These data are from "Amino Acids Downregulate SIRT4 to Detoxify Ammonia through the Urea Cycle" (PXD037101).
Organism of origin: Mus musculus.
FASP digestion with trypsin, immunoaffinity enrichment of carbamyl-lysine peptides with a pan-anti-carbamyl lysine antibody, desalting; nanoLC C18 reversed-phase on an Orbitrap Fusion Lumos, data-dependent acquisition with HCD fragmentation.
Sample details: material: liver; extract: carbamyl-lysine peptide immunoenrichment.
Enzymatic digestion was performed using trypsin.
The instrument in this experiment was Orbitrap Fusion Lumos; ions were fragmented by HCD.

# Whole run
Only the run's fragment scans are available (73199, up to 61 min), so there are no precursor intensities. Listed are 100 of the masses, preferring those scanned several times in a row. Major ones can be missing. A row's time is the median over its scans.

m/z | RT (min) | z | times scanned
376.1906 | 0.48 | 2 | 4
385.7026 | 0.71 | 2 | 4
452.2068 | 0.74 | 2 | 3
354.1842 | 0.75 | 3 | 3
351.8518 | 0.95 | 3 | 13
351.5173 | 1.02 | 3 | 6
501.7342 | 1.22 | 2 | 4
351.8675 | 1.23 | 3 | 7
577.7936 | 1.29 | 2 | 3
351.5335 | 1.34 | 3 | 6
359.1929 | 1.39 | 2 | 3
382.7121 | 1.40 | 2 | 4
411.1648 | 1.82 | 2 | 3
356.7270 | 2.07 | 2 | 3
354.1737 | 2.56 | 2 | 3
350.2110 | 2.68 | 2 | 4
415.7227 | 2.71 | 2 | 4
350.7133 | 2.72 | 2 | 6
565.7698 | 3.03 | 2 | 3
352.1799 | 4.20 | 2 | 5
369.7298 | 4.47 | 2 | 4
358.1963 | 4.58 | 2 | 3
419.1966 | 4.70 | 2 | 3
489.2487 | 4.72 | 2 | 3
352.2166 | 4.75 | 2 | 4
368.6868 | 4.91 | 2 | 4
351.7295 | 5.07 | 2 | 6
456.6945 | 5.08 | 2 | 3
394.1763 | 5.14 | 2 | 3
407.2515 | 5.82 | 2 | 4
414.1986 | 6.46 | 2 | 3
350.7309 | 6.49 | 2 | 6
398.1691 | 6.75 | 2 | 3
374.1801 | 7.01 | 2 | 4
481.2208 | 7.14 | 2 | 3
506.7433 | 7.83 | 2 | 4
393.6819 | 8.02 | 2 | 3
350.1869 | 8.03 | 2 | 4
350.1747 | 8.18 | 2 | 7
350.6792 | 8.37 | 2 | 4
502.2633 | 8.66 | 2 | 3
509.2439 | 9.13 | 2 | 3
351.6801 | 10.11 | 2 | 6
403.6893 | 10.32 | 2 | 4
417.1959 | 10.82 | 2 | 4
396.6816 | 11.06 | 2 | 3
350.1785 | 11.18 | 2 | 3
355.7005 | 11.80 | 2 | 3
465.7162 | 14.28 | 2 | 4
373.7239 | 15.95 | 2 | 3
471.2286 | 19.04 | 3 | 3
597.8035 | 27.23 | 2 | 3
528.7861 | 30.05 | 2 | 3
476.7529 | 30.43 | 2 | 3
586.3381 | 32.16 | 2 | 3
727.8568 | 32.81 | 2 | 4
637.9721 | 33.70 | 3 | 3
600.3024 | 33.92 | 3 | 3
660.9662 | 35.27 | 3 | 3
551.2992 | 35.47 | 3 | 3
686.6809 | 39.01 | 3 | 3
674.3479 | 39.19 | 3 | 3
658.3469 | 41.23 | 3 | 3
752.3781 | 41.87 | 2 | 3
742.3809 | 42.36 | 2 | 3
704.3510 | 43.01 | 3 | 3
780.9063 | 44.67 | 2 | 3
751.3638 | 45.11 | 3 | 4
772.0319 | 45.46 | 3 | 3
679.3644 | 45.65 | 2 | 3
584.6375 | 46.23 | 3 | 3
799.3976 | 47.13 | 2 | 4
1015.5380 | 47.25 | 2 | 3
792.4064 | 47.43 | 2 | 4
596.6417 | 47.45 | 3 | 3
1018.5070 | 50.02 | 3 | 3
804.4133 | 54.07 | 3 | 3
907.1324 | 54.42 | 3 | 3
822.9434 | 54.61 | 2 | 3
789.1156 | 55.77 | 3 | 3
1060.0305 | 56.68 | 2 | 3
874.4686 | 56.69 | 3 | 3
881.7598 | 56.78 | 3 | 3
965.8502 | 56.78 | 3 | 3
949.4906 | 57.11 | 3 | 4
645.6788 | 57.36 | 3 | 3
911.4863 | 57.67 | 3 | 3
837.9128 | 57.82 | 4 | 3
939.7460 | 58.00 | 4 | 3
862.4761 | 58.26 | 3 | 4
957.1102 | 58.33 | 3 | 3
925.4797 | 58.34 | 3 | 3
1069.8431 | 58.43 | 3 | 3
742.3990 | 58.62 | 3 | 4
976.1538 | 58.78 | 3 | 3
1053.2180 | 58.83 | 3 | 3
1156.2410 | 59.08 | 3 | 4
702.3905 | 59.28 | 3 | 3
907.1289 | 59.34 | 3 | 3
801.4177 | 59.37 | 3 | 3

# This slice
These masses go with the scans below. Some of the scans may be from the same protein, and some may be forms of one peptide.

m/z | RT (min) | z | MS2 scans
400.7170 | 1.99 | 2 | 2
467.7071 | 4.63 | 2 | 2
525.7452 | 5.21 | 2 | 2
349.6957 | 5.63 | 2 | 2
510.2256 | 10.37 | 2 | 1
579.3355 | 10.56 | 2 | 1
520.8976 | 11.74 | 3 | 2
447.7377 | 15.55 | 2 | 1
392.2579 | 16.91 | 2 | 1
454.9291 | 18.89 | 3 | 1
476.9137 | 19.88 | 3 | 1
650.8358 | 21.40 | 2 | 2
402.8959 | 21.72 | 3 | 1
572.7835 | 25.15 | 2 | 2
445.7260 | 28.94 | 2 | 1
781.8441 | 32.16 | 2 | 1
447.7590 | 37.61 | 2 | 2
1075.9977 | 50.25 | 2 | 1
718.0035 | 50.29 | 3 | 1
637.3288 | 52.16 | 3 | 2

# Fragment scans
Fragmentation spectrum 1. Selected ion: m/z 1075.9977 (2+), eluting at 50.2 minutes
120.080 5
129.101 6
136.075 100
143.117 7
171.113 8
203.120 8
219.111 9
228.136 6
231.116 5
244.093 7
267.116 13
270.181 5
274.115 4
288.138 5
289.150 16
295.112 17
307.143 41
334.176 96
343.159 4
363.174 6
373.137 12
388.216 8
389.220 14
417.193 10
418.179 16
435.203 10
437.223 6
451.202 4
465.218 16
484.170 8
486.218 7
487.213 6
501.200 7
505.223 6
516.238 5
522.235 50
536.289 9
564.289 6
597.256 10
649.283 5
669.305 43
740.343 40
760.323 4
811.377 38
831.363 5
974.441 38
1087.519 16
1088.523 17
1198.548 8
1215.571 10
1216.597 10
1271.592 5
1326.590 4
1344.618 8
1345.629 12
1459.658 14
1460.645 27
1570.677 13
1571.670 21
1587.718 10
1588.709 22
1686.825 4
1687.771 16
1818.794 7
Peak identities: 136.075 = immonium Y, 334.176 = b3, 522.235 = y4, 669.305 = y5, 307.143 = y2, 740.343 = y6, 974.441 = y8, 811.377 = y7, 1571.670 = y13-NH3 isotope, 1088.523 = y9 isotope, 295.112 = YM internal, 418.179 = y3-NH3, 1087.519 = y9, 465.218 = b4, 1459.658 = y12, 267.116 = YM-CO internal, 1570.677 = y13-NH3, 373.137 = QDE internal, 1345.629 = y11 isotope, 435.203 = y3, 1587.718 = y13, 1215.571 = y10, 417.193 = y3-H2O, 536.289 = a5, 219.111 = AF internal, 203.120 = MV-CO internal, 1344.618 = y11, 171.113 = b2, 1198.548 = y10-NH3, 486.218 = DEQL internal, 244.093 = QD internal, 143.117 = a2, 564.289 = b5, 437.223 = a4, 228.136 = VQ internal, 129.101 = y1-H2O, 231.116 = MV internal, 120.080 = immonium F, 343.159 = VQD internal
Suggested sequence: GLYMVQDEQLYAAFSQC[Carbamidomethyl]K
How sure: 0.99
Protein: Dihydropyrimidinase (Dpys, Q9EQF5)

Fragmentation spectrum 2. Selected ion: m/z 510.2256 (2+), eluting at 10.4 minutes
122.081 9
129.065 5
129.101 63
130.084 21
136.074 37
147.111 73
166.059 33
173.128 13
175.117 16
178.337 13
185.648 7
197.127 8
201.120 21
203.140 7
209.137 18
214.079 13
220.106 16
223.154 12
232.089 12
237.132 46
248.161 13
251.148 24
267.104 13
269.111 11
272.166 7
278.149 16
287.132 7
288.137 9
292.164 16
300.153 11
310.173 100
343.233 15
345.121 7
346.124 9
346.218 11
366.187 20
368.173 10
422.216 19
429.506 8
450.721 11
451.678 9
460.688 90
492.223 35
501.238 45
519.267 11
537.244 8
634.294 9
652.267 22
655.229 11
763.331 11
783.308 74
Peak identities: 460.688 = y8++, 783.308 = y7, 147.111 = y1, 129.101 = y1-H2O, 237.132 = b2, 652.267 = y6, 130.084 = y1-NH3, 422.216 = y4, 209.137 = a2, 248.161 = y2, 368.173 = b3, 451.678 = y8-H2O++, 537.244 = y5
Suggested sequence: VHMDDSSTK
How sure: 0.99
Protein: Amyloid beta A4 precursor protein-binding family B member 1-interacting protein (Apbb1ip, Q8R5A3)

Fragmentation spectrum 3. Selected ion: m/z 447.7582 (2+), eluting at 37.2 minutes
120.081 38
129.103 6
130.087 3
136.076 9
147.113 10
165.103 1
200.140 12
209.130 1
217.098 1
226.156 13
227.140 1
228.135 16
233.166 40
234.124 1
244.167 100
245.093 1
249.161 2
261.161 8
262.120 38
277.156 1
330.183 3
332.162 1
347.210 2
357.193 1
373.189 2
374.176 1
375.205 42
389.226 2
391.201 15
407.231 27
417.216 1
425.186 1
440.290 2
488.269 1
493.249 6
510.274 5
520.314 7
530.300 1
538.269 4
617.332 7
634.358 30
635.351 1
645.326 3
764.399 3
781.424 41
Peak identities: 244.167 = y2, 375.205 = b3, 781.424 = y6, 233.166 = a2, 262.120 = FN internal, 120.081 = immonium F, 634.358 = y5, 407.231 = y3, 228.135 = NL internal, 391.201 = NLY internal, 226.156 = y2-H2O, 200.140 = NL-CO internal, 147.113 = y1, 136.076 = immonium Y, 261.161 = b2, 617.332 = y5-NH3, 520.314 = y4, 129.103 = y1-H2O, 538.269 = FNLY internal, 130.087 = y1-NH3, 764.399 = y6-NH3, 347.210 = a3, 249.161 = LY-CO internal, 357.193 = b3-H2O, 234.124 = FN-CO internal, 277.156 = LY internal, 227.140 = y2-NH3
Suggested sequence: IFNLYPK
How sure: 0.99
Protein: Dihydropyrimidinase (Dpys, Q9EQF5)

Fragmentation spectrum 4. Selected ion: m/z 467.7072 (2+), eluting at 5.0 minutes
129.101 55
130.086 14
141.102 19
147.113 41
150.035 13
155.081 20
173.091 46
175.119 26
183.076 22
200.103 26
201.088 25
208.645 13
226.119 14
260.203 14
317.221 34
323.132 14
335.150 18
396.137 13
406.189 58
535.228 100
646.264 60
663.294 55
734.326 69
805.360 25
Peak identities: 535.228 = y4, 734.326 = y6, 646.264 = y5-NH3, 406.189 = y3, 663.294 = y5, 173.091 = a2, 175.119 = y1, 200.103 = AQ internal, 805.360 = y7, 201.088 = b2, 183.076 = b2-H2O, 335.150 = y2
Suggested sequence: EAAQEAC[Carbamidomethyl]R
How sure: 0.99
Protein: Mitochondrial intermediate peptidase (Mipep, A6H611)

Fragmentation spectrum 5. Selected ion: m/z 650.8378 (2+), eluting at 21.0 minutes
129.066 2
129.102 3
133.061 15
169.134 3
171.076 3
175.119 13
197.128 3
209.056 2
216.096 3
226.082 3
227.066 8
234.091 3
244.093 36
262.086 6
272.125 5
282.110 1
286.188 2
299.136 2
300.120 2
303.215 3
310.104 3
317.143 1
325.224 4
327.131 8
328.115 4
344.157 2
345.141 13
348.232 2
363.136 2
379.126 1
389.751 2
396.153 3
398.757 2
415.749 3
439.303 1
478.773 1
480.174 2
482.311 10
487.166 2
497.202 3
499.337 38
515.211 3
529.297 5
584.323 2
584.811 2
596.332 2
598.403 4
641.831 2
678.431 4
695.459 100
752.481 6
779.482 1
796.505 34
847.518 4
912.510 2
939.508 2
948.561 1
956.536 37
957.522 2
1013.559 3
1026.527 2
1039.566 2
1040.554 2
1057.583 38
Peak identities: 695.459 = y6, 499.337 = y4, 1057.583 = y9, 956.536 = y8, 244.093 = b2, 796.505 = y7, 345.141 = b3, 175.119 = y1, 482.311 = y4-NH3, 327.131 = b3-H2O, 227.066 = b2-NH3, 262.086 = TC[Carbamidomethyl] internal, 529.297 = y9++, 325.224 = PVK internal, 678.431 = y6-NH3, 598.403 = y5, 328.115 = b3-NH3, 226.082 = b2-H2O, 169.134 = PV-CO internal, 303.215 = y2, 234.091 = TC[Carbamidomethyl]-CO internal, 197.128 = PV internal, 216.096 = a2, 286.188 = y2-NH3, 584.811 = y10-NH3++, 584.323 = y10-H2O++, 363.136 = TC[Carbamidomethyl]T internal, 939.508 = y8-NH3, 487.166 = b4-H2O, 389.751 = y7-H2O++, 348.232 = y6++, 1039.566 = y9-H2O, 398.757 = y7++, 1040.554 = y9-NH3, 641.831 = parent-H2O++, 478.773 = y8++, 779.482 = y7-NH3, 317.143 = a3
Suggested sequence: DQTC[Carbamidomethyl]TPVPVKR
How sure: 0.99
Protein: Dihydropyrimidinase (Dpys, Q9EQF5)

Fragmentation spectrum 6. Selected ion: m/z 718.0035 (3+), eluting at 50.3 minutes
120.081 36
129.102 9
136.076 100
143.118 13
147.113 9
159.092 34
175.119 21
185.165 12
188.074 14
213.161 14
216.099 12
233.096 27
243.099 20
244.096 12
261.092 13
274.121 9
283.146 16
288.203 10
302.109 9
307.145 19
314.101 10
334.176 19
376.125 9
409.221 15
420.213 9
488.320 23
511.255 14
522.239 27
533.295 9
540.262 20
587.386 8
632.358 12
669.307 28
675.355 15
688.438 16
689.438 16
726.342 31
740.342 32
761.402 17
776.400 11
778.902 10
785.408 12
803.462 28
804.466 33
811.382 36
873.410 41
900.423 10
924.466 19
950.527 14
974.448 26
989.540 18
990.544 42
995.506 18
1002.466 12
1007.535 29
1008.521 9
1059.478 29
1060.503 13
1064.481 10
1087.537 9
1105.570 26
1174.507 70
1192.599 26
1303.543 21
Peak identities: 136.076 = immonium Y, 120.081 = immonium F, 811.382 = y7, 740.342 = y6, 669.307 = y5, 522.239 = y4, 974.448 = y8, 334.176 = b3, 307.145 = y2, 143.118 = a2, 900.423 = y15-H2O++, 1064.481 = b9, 1087.537 = y9, 129.102 = y1-H2O, 147.113 = y1
Suggested sequence: GLYMVQDEQLYAAFSQC[Carbamidomethyl]K selected as M+1
How sure: 0.99
Protein: Dihydropyrimidinase (Dpys, Q9EQF5)

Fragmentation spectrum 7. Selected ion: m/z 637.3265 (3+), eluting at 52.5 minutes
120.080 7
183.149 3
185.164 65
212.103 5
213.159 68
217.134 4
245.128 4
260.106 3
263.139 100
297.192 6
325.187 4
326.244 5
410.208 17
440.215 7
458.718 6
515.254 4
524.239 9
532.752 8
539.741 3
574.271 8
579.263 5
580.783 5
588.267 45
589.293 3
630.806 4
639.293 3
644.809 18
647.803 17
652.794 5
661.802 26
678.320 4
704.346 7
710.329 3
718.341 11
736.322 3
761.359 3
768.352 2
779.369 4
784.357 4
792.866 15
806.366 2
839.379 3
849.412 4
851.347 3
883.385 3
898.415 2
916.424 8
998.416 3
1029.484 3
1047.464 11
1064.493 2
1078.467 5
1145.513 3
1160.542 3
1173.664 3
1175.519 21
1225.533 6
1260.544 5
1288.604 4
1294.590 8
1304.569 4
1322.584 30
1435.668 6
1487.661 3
Peak identities: 263.139 = y2, 213.159 = b2, 185.164 = a2, 410.208 = y3, 792.866 = y14++, 440.215 = PGGID internal, 120.080 = immonium F, 212.103 = PGG internal, 326.244 = b3, 1260.544 = y10, 325.187 = LPGG internal, 678.320 = y11-H2O++, 245.128 = y2-H2O, 784.357 = y14-NH3++, 849.412 = y15++, 1487.661 = y13, 260.106 = MQ internal, 1145.513 = y9, 806.366 = y6
Suggested sequence: LVLPGGIDTHTHMQFPF
How sure: 0.99
Protein: Dihydropyrimidinase (Dpys, Q9EQF5)

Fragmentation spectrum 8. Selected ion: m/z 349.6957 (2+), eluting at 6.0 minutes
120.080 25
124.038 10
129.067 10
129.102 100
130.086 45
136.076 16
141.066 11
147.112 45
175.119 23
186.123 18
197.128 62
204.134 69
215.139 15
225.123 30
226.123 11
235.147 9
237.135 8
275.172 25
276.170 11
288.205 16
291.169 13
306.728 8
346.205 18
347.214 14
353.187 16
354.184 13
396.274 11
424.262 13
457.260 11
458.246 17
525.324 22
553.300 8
Peak identities: 129.102 = y1-H2O, 204.134 = y2, 147.112 = y1, 130.086 = y1-NH3, 275.172 = y3, 346.205 = y4, 186.123 = y2-H2O, 353.187 = b4, 141.066 = b2-H2O
Suggested sequence: ASPPAAGK
How sure: 0.95
Protein: La-related protein 4B (Larp4b, Q6A0A2)

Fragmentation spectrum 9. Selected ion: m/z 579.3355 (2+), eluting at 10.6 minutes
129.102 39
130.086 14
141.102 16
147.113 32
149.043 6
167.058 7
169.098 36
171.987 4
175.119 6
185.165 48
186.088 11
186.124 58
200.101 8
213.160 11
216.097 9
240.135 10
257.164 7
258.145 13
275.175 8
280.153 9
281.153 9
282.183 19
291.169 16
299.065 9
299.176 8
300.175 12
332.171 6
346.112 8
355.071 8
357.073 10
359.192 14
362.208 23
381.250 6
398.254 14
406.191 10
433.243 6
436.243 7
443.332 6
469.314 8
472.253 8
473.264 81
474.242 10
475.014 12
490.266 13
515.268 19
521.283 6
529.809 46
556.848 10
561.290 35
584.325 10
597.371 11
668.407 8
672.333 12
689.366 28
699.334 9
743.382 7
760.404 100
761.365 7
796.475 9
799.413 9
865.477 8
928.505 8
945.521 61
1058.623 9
Peak identities: 760.404 = y7, 473.264 = y8++, 945.521 = y8, 185.165 = a2, 529.809 = y9++, 129.102 = y1-H2O, 561.290 = y5, 147.113 = y1, 689.366 = y6, 362.208 = y3, 130.086 = y1-NH3, 258.145 = y2-NH3, 490.266 = y4, 672.333 = y6-NH3, 213.160 = b2, 597.371 = b5, 281.153 = y5++, 796.475 = b7, 1058.623 = y9, 216.097 = QS internal, 469.314 = b4, 275.175 = y2, 865.477 = b8-H2O, 668.407 = b6, 928.505 = y8-NH3, 472.253 = y4-H2O, 257.164 = y2-H2O, 743.382 = y7-NH3, 381.250 = b3-NH3, 433.243 = b8-H2O++, 521.283 = y9-NH3++
Suggested sequence: VLK[Carbamidomethyl]AQAQSQK
How sure: 0.90
Protein: Large ribosomal subunit protein eL34 (Rpl34, Q9D1R9)

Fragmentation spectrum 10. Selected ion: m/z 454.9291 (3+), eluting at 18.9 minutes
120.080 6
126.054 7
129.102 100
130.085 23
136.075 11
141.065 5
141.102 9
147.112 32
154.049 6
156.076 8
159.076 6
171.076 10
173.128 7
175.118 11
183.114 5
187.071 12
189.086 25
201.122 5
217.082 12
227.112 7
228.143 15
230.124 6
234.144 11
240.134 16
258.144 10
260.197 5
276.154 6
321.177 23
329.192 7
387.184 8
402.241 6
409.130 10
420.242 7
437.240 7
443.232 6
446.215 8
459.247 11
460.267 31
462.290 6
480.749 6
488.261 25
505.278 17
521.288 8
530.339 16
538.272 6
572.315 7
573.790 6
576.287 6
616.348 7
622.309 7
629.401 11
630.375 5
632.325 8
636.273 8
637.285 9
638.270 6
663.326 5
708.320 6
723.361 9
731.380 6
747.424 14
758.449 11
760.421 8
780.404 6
Peak identities: 129.102 = y1-H2O, 147.112 = y1, 460.267 = a4, 488.261 = b4, 130.085 = y1-NH3, 228.143 = b2, 747.424 = y7, 136.075 = immonium Y, 616.348 = b5, 462.290 = y4, 260.197 = y2
Suggested sequence: RAPYKGEVTTLK
How sure: 0.99
Protein: Dihydropyrimidinase (Dpys, Q9EQF5)

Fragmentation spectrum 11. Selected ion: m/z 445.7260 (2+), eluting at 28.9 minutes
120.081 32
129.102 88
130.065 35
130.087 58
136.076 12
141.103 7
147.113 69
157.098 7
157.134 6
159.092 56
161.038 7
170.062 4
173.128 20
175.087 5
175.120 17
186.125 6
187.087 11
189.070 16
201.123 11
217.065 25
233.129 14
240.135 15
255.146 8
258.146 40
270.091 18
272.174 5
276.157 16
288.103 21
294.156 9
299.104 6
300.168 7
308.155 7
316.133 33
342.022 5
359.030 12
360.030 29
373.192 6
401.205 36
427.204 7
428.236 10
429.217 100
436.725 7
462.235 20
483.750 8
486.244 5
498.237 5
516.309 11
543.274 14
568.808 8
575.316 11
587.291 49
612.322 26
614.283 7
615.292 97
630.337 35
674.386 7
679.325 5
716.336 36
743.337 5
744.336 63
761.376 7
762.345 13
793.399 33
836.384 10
Peak identities: 429.217 = b4, 615.292 = b5, 129.102 = y1-H2O, 147.113 = y1, 744.336 = b6, 130.087 = y1-NH3, 159.092 = immonium W, 258.146 = y2-H2O, 316.133 = b3, 217.065 = b2, 462.235 = y3, 276.157 = y2, 189.070 = a2, 575.316 = y4, 436.725 = parent-H2O++, 674.386 = y5, 300.168 = IW internal, 272.174 = IW-CO internal
Suggested sequence: M[Oxidation]S[Dehydrated]VIWEK
How sure: 0.90
Protein: Dihydropyrimidinase (Dpys, Q9EQF5)

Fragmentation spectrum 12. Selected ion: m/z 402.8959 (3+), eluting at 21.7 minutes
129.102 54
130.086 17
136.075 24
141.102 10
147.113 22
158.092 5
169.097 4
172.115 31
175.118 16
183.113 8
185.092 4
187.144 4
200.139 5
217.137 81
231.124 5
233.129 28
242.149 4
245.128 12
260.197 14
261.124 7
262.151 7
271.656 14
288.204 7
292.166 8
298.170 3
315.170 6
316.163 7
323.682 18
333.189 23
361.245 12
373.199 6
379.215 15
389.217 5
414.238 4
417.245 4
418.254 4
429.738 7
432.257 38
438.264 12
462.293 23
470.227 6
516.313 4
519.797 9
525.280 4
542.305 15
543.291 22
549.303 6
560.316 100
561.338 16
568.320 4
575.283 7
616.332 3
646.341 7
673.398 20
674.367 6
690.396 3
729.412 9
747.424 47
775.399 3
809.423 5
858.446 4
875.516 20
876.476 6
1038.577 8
Compared with scan 10, this peptide measures about 156.10 Da lighter. The peaks in common include that scan's y1, y2, y4 and y7.
Peak identities: 129.102 = y1-H2O, 747.424 = y7, 136.075 = immonium Y, 462.293 = y4, 147.113 = y1, 875.516 = y8, 130.086 = y1-NH3, 379.215 = y10+++, 260.197 = y2, 361.245 = y3, 438.264 = y8++, 141.102 = a2, 519.797 = y9++, 729.412 = y7-H2O, 1038.577 = y9, 575.283 = PYKGE internal, 373.199 = b7++, 389.217 = PYK internal, 414.238 = KGEV internal, 169.097 = b2, 568.320 = y10++, 690.396 = y6
Suggested sequence: APYKGEVTTLK
How sure: 0.99
Protein: Dihydropyrimidinase (Dpys, Q9EQF5)
Probably co-isolated: MIQVASR (2+, m/z 402.72): 175.118 = y1, 262.151 = y2, 333.189 = y3, 432.257 = y4, 560.316 = y5, 673.398 = y6

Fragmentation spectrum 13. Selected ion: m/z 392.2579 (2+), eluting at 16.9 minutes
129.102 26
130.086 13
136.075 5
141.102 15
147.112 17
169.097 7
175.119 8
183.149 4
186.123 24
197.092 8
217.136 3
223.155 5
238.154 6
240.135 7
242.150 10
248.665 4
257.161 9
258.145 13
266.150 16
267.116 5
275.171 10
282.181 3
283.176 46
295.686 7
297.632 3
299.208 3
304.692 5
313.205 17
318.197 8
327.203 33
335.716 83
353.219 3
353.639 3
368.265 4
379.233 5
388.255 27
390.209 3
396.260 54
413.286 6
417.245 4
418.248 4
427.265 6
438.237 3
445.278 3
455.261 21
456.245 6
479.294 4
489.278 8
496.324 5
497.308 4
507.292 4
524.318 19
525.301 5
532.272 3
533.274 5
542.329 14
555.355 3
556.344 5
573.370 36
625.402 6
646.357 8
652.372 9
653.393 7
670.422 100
Peak identities: 396.260 = b4, 283.176 = b3, 388.255 = y3, 129.102 = y1-H2O, 186.123 = b2, 147.112 = y1, 266.150 = b3-NH3, 130.086 = y1-NH3, 258.145 = y2-NH3, 275.171 = y2, 257.161 = y2-H2O, 169.097 = b2-NH3, 379.233 = b4-NH3, 368.265 = a4
Suggested sequence: KGPLIQK
How sure: 0.99
Protein: Protein lin-28 homolog B (Lin28b, Q45KJ6)

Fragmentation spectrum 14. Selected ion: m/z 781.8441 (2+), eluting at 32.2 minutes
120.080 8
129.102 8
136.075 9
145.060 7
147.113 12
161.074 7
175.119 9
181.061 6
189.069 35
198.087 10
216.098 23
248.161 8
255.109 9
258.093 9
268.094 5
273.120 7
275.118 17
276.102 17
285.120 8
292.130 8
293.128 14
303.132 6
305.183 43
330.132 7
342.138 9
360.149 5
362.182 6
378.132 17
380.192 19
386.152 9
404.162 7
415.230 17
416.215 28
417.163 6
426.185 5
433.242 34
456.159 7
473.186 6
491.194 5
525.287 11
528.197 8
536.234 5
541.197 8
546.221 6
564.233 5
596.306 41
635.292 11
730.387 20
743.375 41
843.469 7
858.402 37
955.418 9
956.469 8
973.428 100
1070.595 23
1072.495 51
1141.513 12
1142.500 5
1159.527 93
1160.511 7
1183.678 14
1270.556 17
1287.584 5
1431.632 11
Peak identities: 973.428 = y8, 1159.527 = y10, 1072.495 = y9, 305.183 = y3, 743.375 = y6, 596.306 = y5, 858.402 = y7, 189.069 = b2, 433.242 = y4, 416.215 = y4-NH3, 216.098 = SQ internal, 276.102 = b3, 378.132 = DDF internal, 415.230 = y4-H2O, 1270.556 = y11-NH3, 147.113 = y1, 1141.513 = y10-H2O, 1431.632 = y13, 635.292 = y11-H2O++, 198.087 = SQ-H2O internal, 258.093 = b3-H2O, 955.418 = y8-H2O, 386.152 = b4-H2O, 136.075 = immonium Y, 255.109 = GSQ-H2O internal, 120.080 = immonium F, 248.161 = y2, 541.197 = DDFY internal, 129.102 = y1-H2O, 292.130 = YQ internal, 285.120 = SQS-H2O internal, 273.120 = GSQ internal, 161.074 = a2, 330.132 = VDD internal, 145.060 = GS internal, 404.162 = b4, 303.132 = SQS internal, 473.186 = b5-H2O, 417.163 = SVDD internal, 491.194 = b5, 1142.500 = y10-NH3, 1287.584 = y11
Suggested sequence: MGSQSVDDFYQGTK
How sure: 0.99
Protein: Dihydropyrimidinase (Dpys, Q9EQF5)

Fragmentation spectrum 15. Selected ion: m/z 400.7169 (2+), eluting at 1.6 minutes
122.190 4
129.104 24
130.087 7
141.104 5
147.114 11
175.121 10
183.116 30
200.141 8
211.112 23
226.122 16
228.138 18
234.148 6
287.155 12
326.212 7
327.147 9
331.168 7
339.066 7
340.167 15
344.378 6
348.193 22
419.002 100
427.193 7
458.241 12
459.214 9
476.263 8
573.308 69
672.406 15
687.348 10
Peak identities: 573.308 = y5, 129.104 = y1-H2O, 211.112 = b2-NH3, 348.193 = y3, 228.138 = b2, 226.122 = PQ internal, 340.167 = NPQ internal, 287.155 = y5++, 458.241 = y4-H2O, 147.114 = y1, 687.348 = y6, 200.141 = a2, 331.168 = y3-NH3, 130.087 = y1-NH3, 234.148 = y2
Suggested sequence: LNPQNSK
How sure: 0.98
Protein: Mitochondrial intermediate peptidase (Mipep, A6H611)

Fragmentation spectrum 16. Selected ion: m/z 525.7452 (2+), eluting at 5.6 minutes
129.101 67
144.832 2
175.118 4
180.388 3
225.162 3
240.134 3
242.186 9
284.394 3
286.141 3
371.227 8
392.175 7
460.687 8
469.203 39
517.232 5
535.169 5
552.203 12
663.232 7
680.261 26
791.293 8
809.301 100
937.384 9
Peak identities: 809.301 = y6, 469.203 = y7++, 680.261 = y5, 552.203 = y4, 937.384 = y7, 242.186 = b2, 460.687 = y7-NH3++, 371.227 = b3, 791.293 = y6-H2O, 392.175 = y3, 663.232 = y5-NH3, 535.169 = y4-NH3, 517.232 = parent-NH3++, 175.118 = y1, 225.162 = b2-NH3
Suggested sequence: LKEQC[Carbamidomethyl]GC[Carbamidomethyl]R
How sure: 0.99
Protein: UDP-glucose 4-epimerase (Gale, Q8R059)

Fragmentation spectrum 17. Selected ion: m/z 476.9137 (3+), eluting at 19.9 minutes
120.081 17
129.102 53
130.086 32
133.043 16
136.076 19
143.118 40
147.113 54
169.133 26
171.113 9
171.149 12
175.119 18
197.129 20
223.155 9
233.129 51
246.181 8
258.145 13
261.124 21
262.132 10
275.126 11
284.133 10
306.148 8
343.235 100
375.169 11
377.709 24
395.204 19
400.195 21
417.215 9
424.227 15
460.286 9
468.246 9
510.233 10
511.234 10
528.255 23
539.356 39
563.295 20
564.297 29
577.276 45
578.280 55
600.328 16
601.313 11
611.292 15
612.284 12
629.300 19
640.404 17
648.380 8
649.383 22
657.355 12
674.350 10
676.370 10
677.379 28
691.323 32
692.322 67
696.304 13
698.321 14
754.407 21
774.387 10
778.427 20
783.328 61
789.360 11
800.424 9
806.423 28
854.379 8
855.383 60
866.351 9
Peak identities: 343.235 = y3, 147.113 = y1, 129.102 = y1-H2O, 539.356 = y5, 130.086 = y1-NH3, 528.255 = b4, 400.195 = b3, 629.300 = b5, 640.404 = y6, 133.043 = immonium C(cam), 611.292 = b5-H2O, 246.181 = y2, 306.148 = b5-H2O++
Suggested sequence: QRDQTC[Carbamidomethyl]TPVPVK
How sure: 0.99
Protein: Dihydropyrimidinase (Dpys, Q9EQF5)

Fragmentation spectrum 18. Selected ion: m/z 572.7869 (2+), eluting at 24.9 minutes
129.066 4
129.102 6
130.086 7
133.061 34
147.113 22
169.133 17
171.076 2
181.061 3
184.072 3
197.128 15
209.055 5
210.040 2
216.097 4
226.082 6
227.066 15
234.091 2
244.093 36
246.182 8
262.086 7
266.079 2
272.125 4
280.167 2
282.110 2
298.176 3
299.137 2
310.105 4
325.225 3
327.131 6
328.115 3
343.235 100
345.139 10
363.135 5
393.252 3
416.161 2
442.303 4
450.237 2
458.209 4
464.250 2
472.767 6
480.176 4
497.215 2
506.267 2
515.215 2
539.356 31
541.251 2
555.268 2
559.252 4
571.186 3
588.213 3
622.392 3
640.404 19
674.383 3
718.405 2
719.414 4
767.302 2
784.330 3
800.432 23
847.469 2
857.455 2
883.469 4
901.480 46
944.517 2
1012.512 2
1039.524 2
Relative to scan 5, this peptide measures about 156.10 Da lighter. The peaks in common include scan 5's b2 and b3. Moved by the same mass: scan 5's y2 to 147.113 (y1 here), y4 to 343.235 (y3 here), y5 to 442.303 (y4 here), y6 to 539.356 (y5 here), y7 to 640.404 (y6 here).
Peak identities: 343.235 = y3, 901.480 = y8, 244.093 = b2, 539.356 = y5, 800.432 = y7, 147.113 = y1, 640.404 = y6, 169.133 = PV-CO internal, 227.066 = b2-NH3, 197.128 = PV internal, 345.139 = b3, 246.182 = y2, 130.086 = y1-NH3, 262.086 = TC[Carbamidomethyl] internal, 226.082 = b2-H2O, 327.131 = b3-H2O, 129.102 = y1-H2O, 363.135 = TC[Carbamidomethyl]T internal, 216.097 = a2, 442.303 = y4, 883.469 = y8-H2O, 458.209 = C[Carbamidomethyl]TPV internal, 325.225 = y3-H2O, 328.115 = b3-NH3, 784.330 = b7-H2O, 298.176 = TPV internal, 588.213 = b5-H2O, 622.392 = y6-H2O, 393.252 = PVPV internal, 234.091 = TC[Carbamidomethyl]-CO internal, 1012.512 = y9-NH3, 506.267 = y9-H2O++, 280.167 = TPV-H2O internal
Suggested sequence: DQTC[Carbamidomethyl]TPVPVK
How sure: 0.99
Protein: Dihydropyrimidinase (Dpys, Q9EQF5)

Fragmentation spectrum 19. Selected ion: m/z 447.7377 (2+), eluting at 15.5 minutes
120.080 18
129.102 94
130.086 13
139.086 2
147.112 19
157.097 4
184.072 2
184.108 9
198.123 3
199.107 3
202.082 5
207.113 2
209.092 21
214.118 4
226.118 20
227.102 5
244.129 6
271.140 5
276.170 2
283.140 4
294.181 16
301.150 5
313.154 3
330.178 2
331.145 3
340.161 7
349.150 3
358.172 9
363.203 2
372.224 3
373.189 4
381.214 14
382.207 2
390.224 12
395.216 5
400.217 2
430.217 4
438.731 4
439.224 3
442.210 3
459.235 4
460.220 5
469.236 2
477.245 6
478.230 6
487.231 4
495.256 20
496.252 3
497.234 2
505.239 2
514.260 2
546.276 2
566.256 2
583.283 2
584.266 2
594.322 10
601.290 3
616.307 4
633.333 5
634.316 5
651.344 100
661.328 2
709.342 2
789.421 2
Peak identities: 651.344 = y6, 129.102 = y1-H2O, 495.256 = y4, 226.118 = b2-H2O, 147.112 = y1, 120.080 = immonium F, 294.181 = y2, 381.214 = y3, 130.086 = y1-NH3, 390.224 = y7++, 594.322 = y5, 358.172 = GVNS internal, 244.129 = b2, 478.230 = y4-NH3, 477.245 = y4-H2O, 271.140 = GVN internal, 633.333 = y6-H2O, 227.102 = b2-NH3, 301.150 = b3, 202.082 = NS internal, 634.316 = y6-NH3, 157.097 = GV internal, 283.140 = b3-H2O, 438.731 = parent-H2O++, 214.118 = VN internal, 439.224 = parent-NH3++, 601.290 = b6, 496.252 = b5-H2O, 349.150 = NSF internal, 372.224 = a4, 400.217 = b4, 276.170 = y2-H2O, 382.207 = b4-H2O, 584.266 = b6-NH3, 497.234 = b5-NH3, 363.203 = y3-H2O, 583.283 = b6-H2O, 184.072 = NS-H2O internal, 514.260 = b5
Suggested sequence: DKGVNSFK
How sure: 0.99
Protein: Dihydropyrimidinase (Dpys, Q9EQF5)

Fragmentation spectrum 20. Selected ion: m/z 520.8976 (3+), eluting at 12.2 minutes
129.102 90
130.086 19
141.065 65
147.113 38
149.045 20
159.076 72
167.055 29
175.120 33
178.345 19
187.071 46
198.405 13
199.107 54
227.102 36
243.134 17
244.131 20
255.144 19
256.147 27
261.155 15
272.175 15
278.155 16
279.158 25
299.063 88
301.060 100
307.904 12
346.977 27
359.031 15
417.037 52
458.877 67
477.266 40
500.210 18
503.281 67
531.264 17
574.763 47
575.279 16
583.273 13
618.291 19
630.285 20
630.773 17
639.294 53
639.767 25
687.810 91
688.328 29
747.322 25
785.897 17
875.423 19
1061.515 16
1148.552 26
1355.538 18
Peak identities: 687.810 = y12++, 129.102 = y1-H2O, 159.076 = a2, 458.877 = y12+++, 639.294 = y11++, 574.763 = y10++, 187.071 = b2, 147.113 = y1, 747.322 = y6, 244.131 = y2-NH3, 630.285 = y11-H2O++, 130.086 = y1-NH3, 875.423 = y7, 618.291 = y5, 630.773 = y11-NH3++, 261.155 = y2
Suggested sequence: GEPESGEKEENNNK
How sure: 0.99
Protein: Heterochromatin protein 1-binding protein 3 (Hp1bp3, Q3TEA8)

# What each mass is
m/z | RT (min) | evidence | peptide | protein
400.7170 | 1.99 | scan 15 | LNPQNSK | Mipep
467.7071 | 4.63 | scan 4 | EAAQEAC[Carbamidomethyl]R | Mipep
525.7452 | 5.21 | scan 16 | LKEQC[Carbamidomethyl]GC[Carbamidomethyl]R | Gale
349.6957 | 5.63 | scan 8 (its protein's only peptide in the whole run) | ASPPAAGK | Larp4b (rests on one peptide)
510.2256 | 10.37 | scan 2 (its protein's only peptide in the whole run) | VHMDDSSTK | Apbb1ip (rests on one peptide)
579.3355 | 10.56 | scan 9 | VLK[Carbamidomethyl]AQAQSQK | Rpl34
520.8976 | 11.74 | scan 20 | GEPESGEKEENNNK | Hp1bp3
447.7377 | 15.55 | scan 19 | DKGVNSFK | Dpys
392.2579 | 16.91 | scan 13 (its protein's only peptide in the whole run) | KGPLIQK | Lin28b (rests on one peptide)
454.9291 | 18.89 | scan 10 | RAPYKGEVTTLK | Dpys
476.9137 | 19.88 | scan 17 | QRDQTC[Carbamidomethyl]TPVPVK | Dpys
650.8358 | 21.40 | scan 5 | DQTC[Carbamidomethyl]TPVPVKR | Dpys
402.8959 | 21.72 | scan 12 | APYKGEVTTLK | Dpys
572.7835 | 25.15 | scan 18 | DQTC[Carbamidomethyl]TPVPVK | Dpys
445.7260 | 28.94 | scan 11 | M[Oxidation]S[Dehydrated]VIWEK | Dpys
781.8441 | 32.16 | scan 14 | MGSQSVDDFYQGTK | Dpys
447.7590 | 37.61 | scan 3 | IFNLYPK | Dpys
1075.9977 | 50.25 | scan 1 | GLYMVQDEQLYAAFSQC[Carbamidomethyl]K | Dpys
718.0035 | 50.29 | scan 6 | GLYMVQDEQLYAAFSQC[Carbamidomethyl]K selected as M+1 | Dpys
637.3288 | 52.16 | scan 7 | LVLPGGIDTHTHMQFPF | Dpys

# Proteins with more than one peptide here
- Scans 1, 3, 5, 6, 7, 10, 11, 12, 14, 17, 18 and 19: 11 peptides of Dihydropyrimidinase (Dpys, Q9EQF5). These scans cover residues 58-88, 152-159, 166-183, 356-362, 385-391 and 478-501 of its 519 residues.
- Scans 4 and 15: 2 peptides of Mitochondrial intermediate peptidase (Mipep, A6H611). These scans cover residues 134-141 and 344-350 of its 711 residues.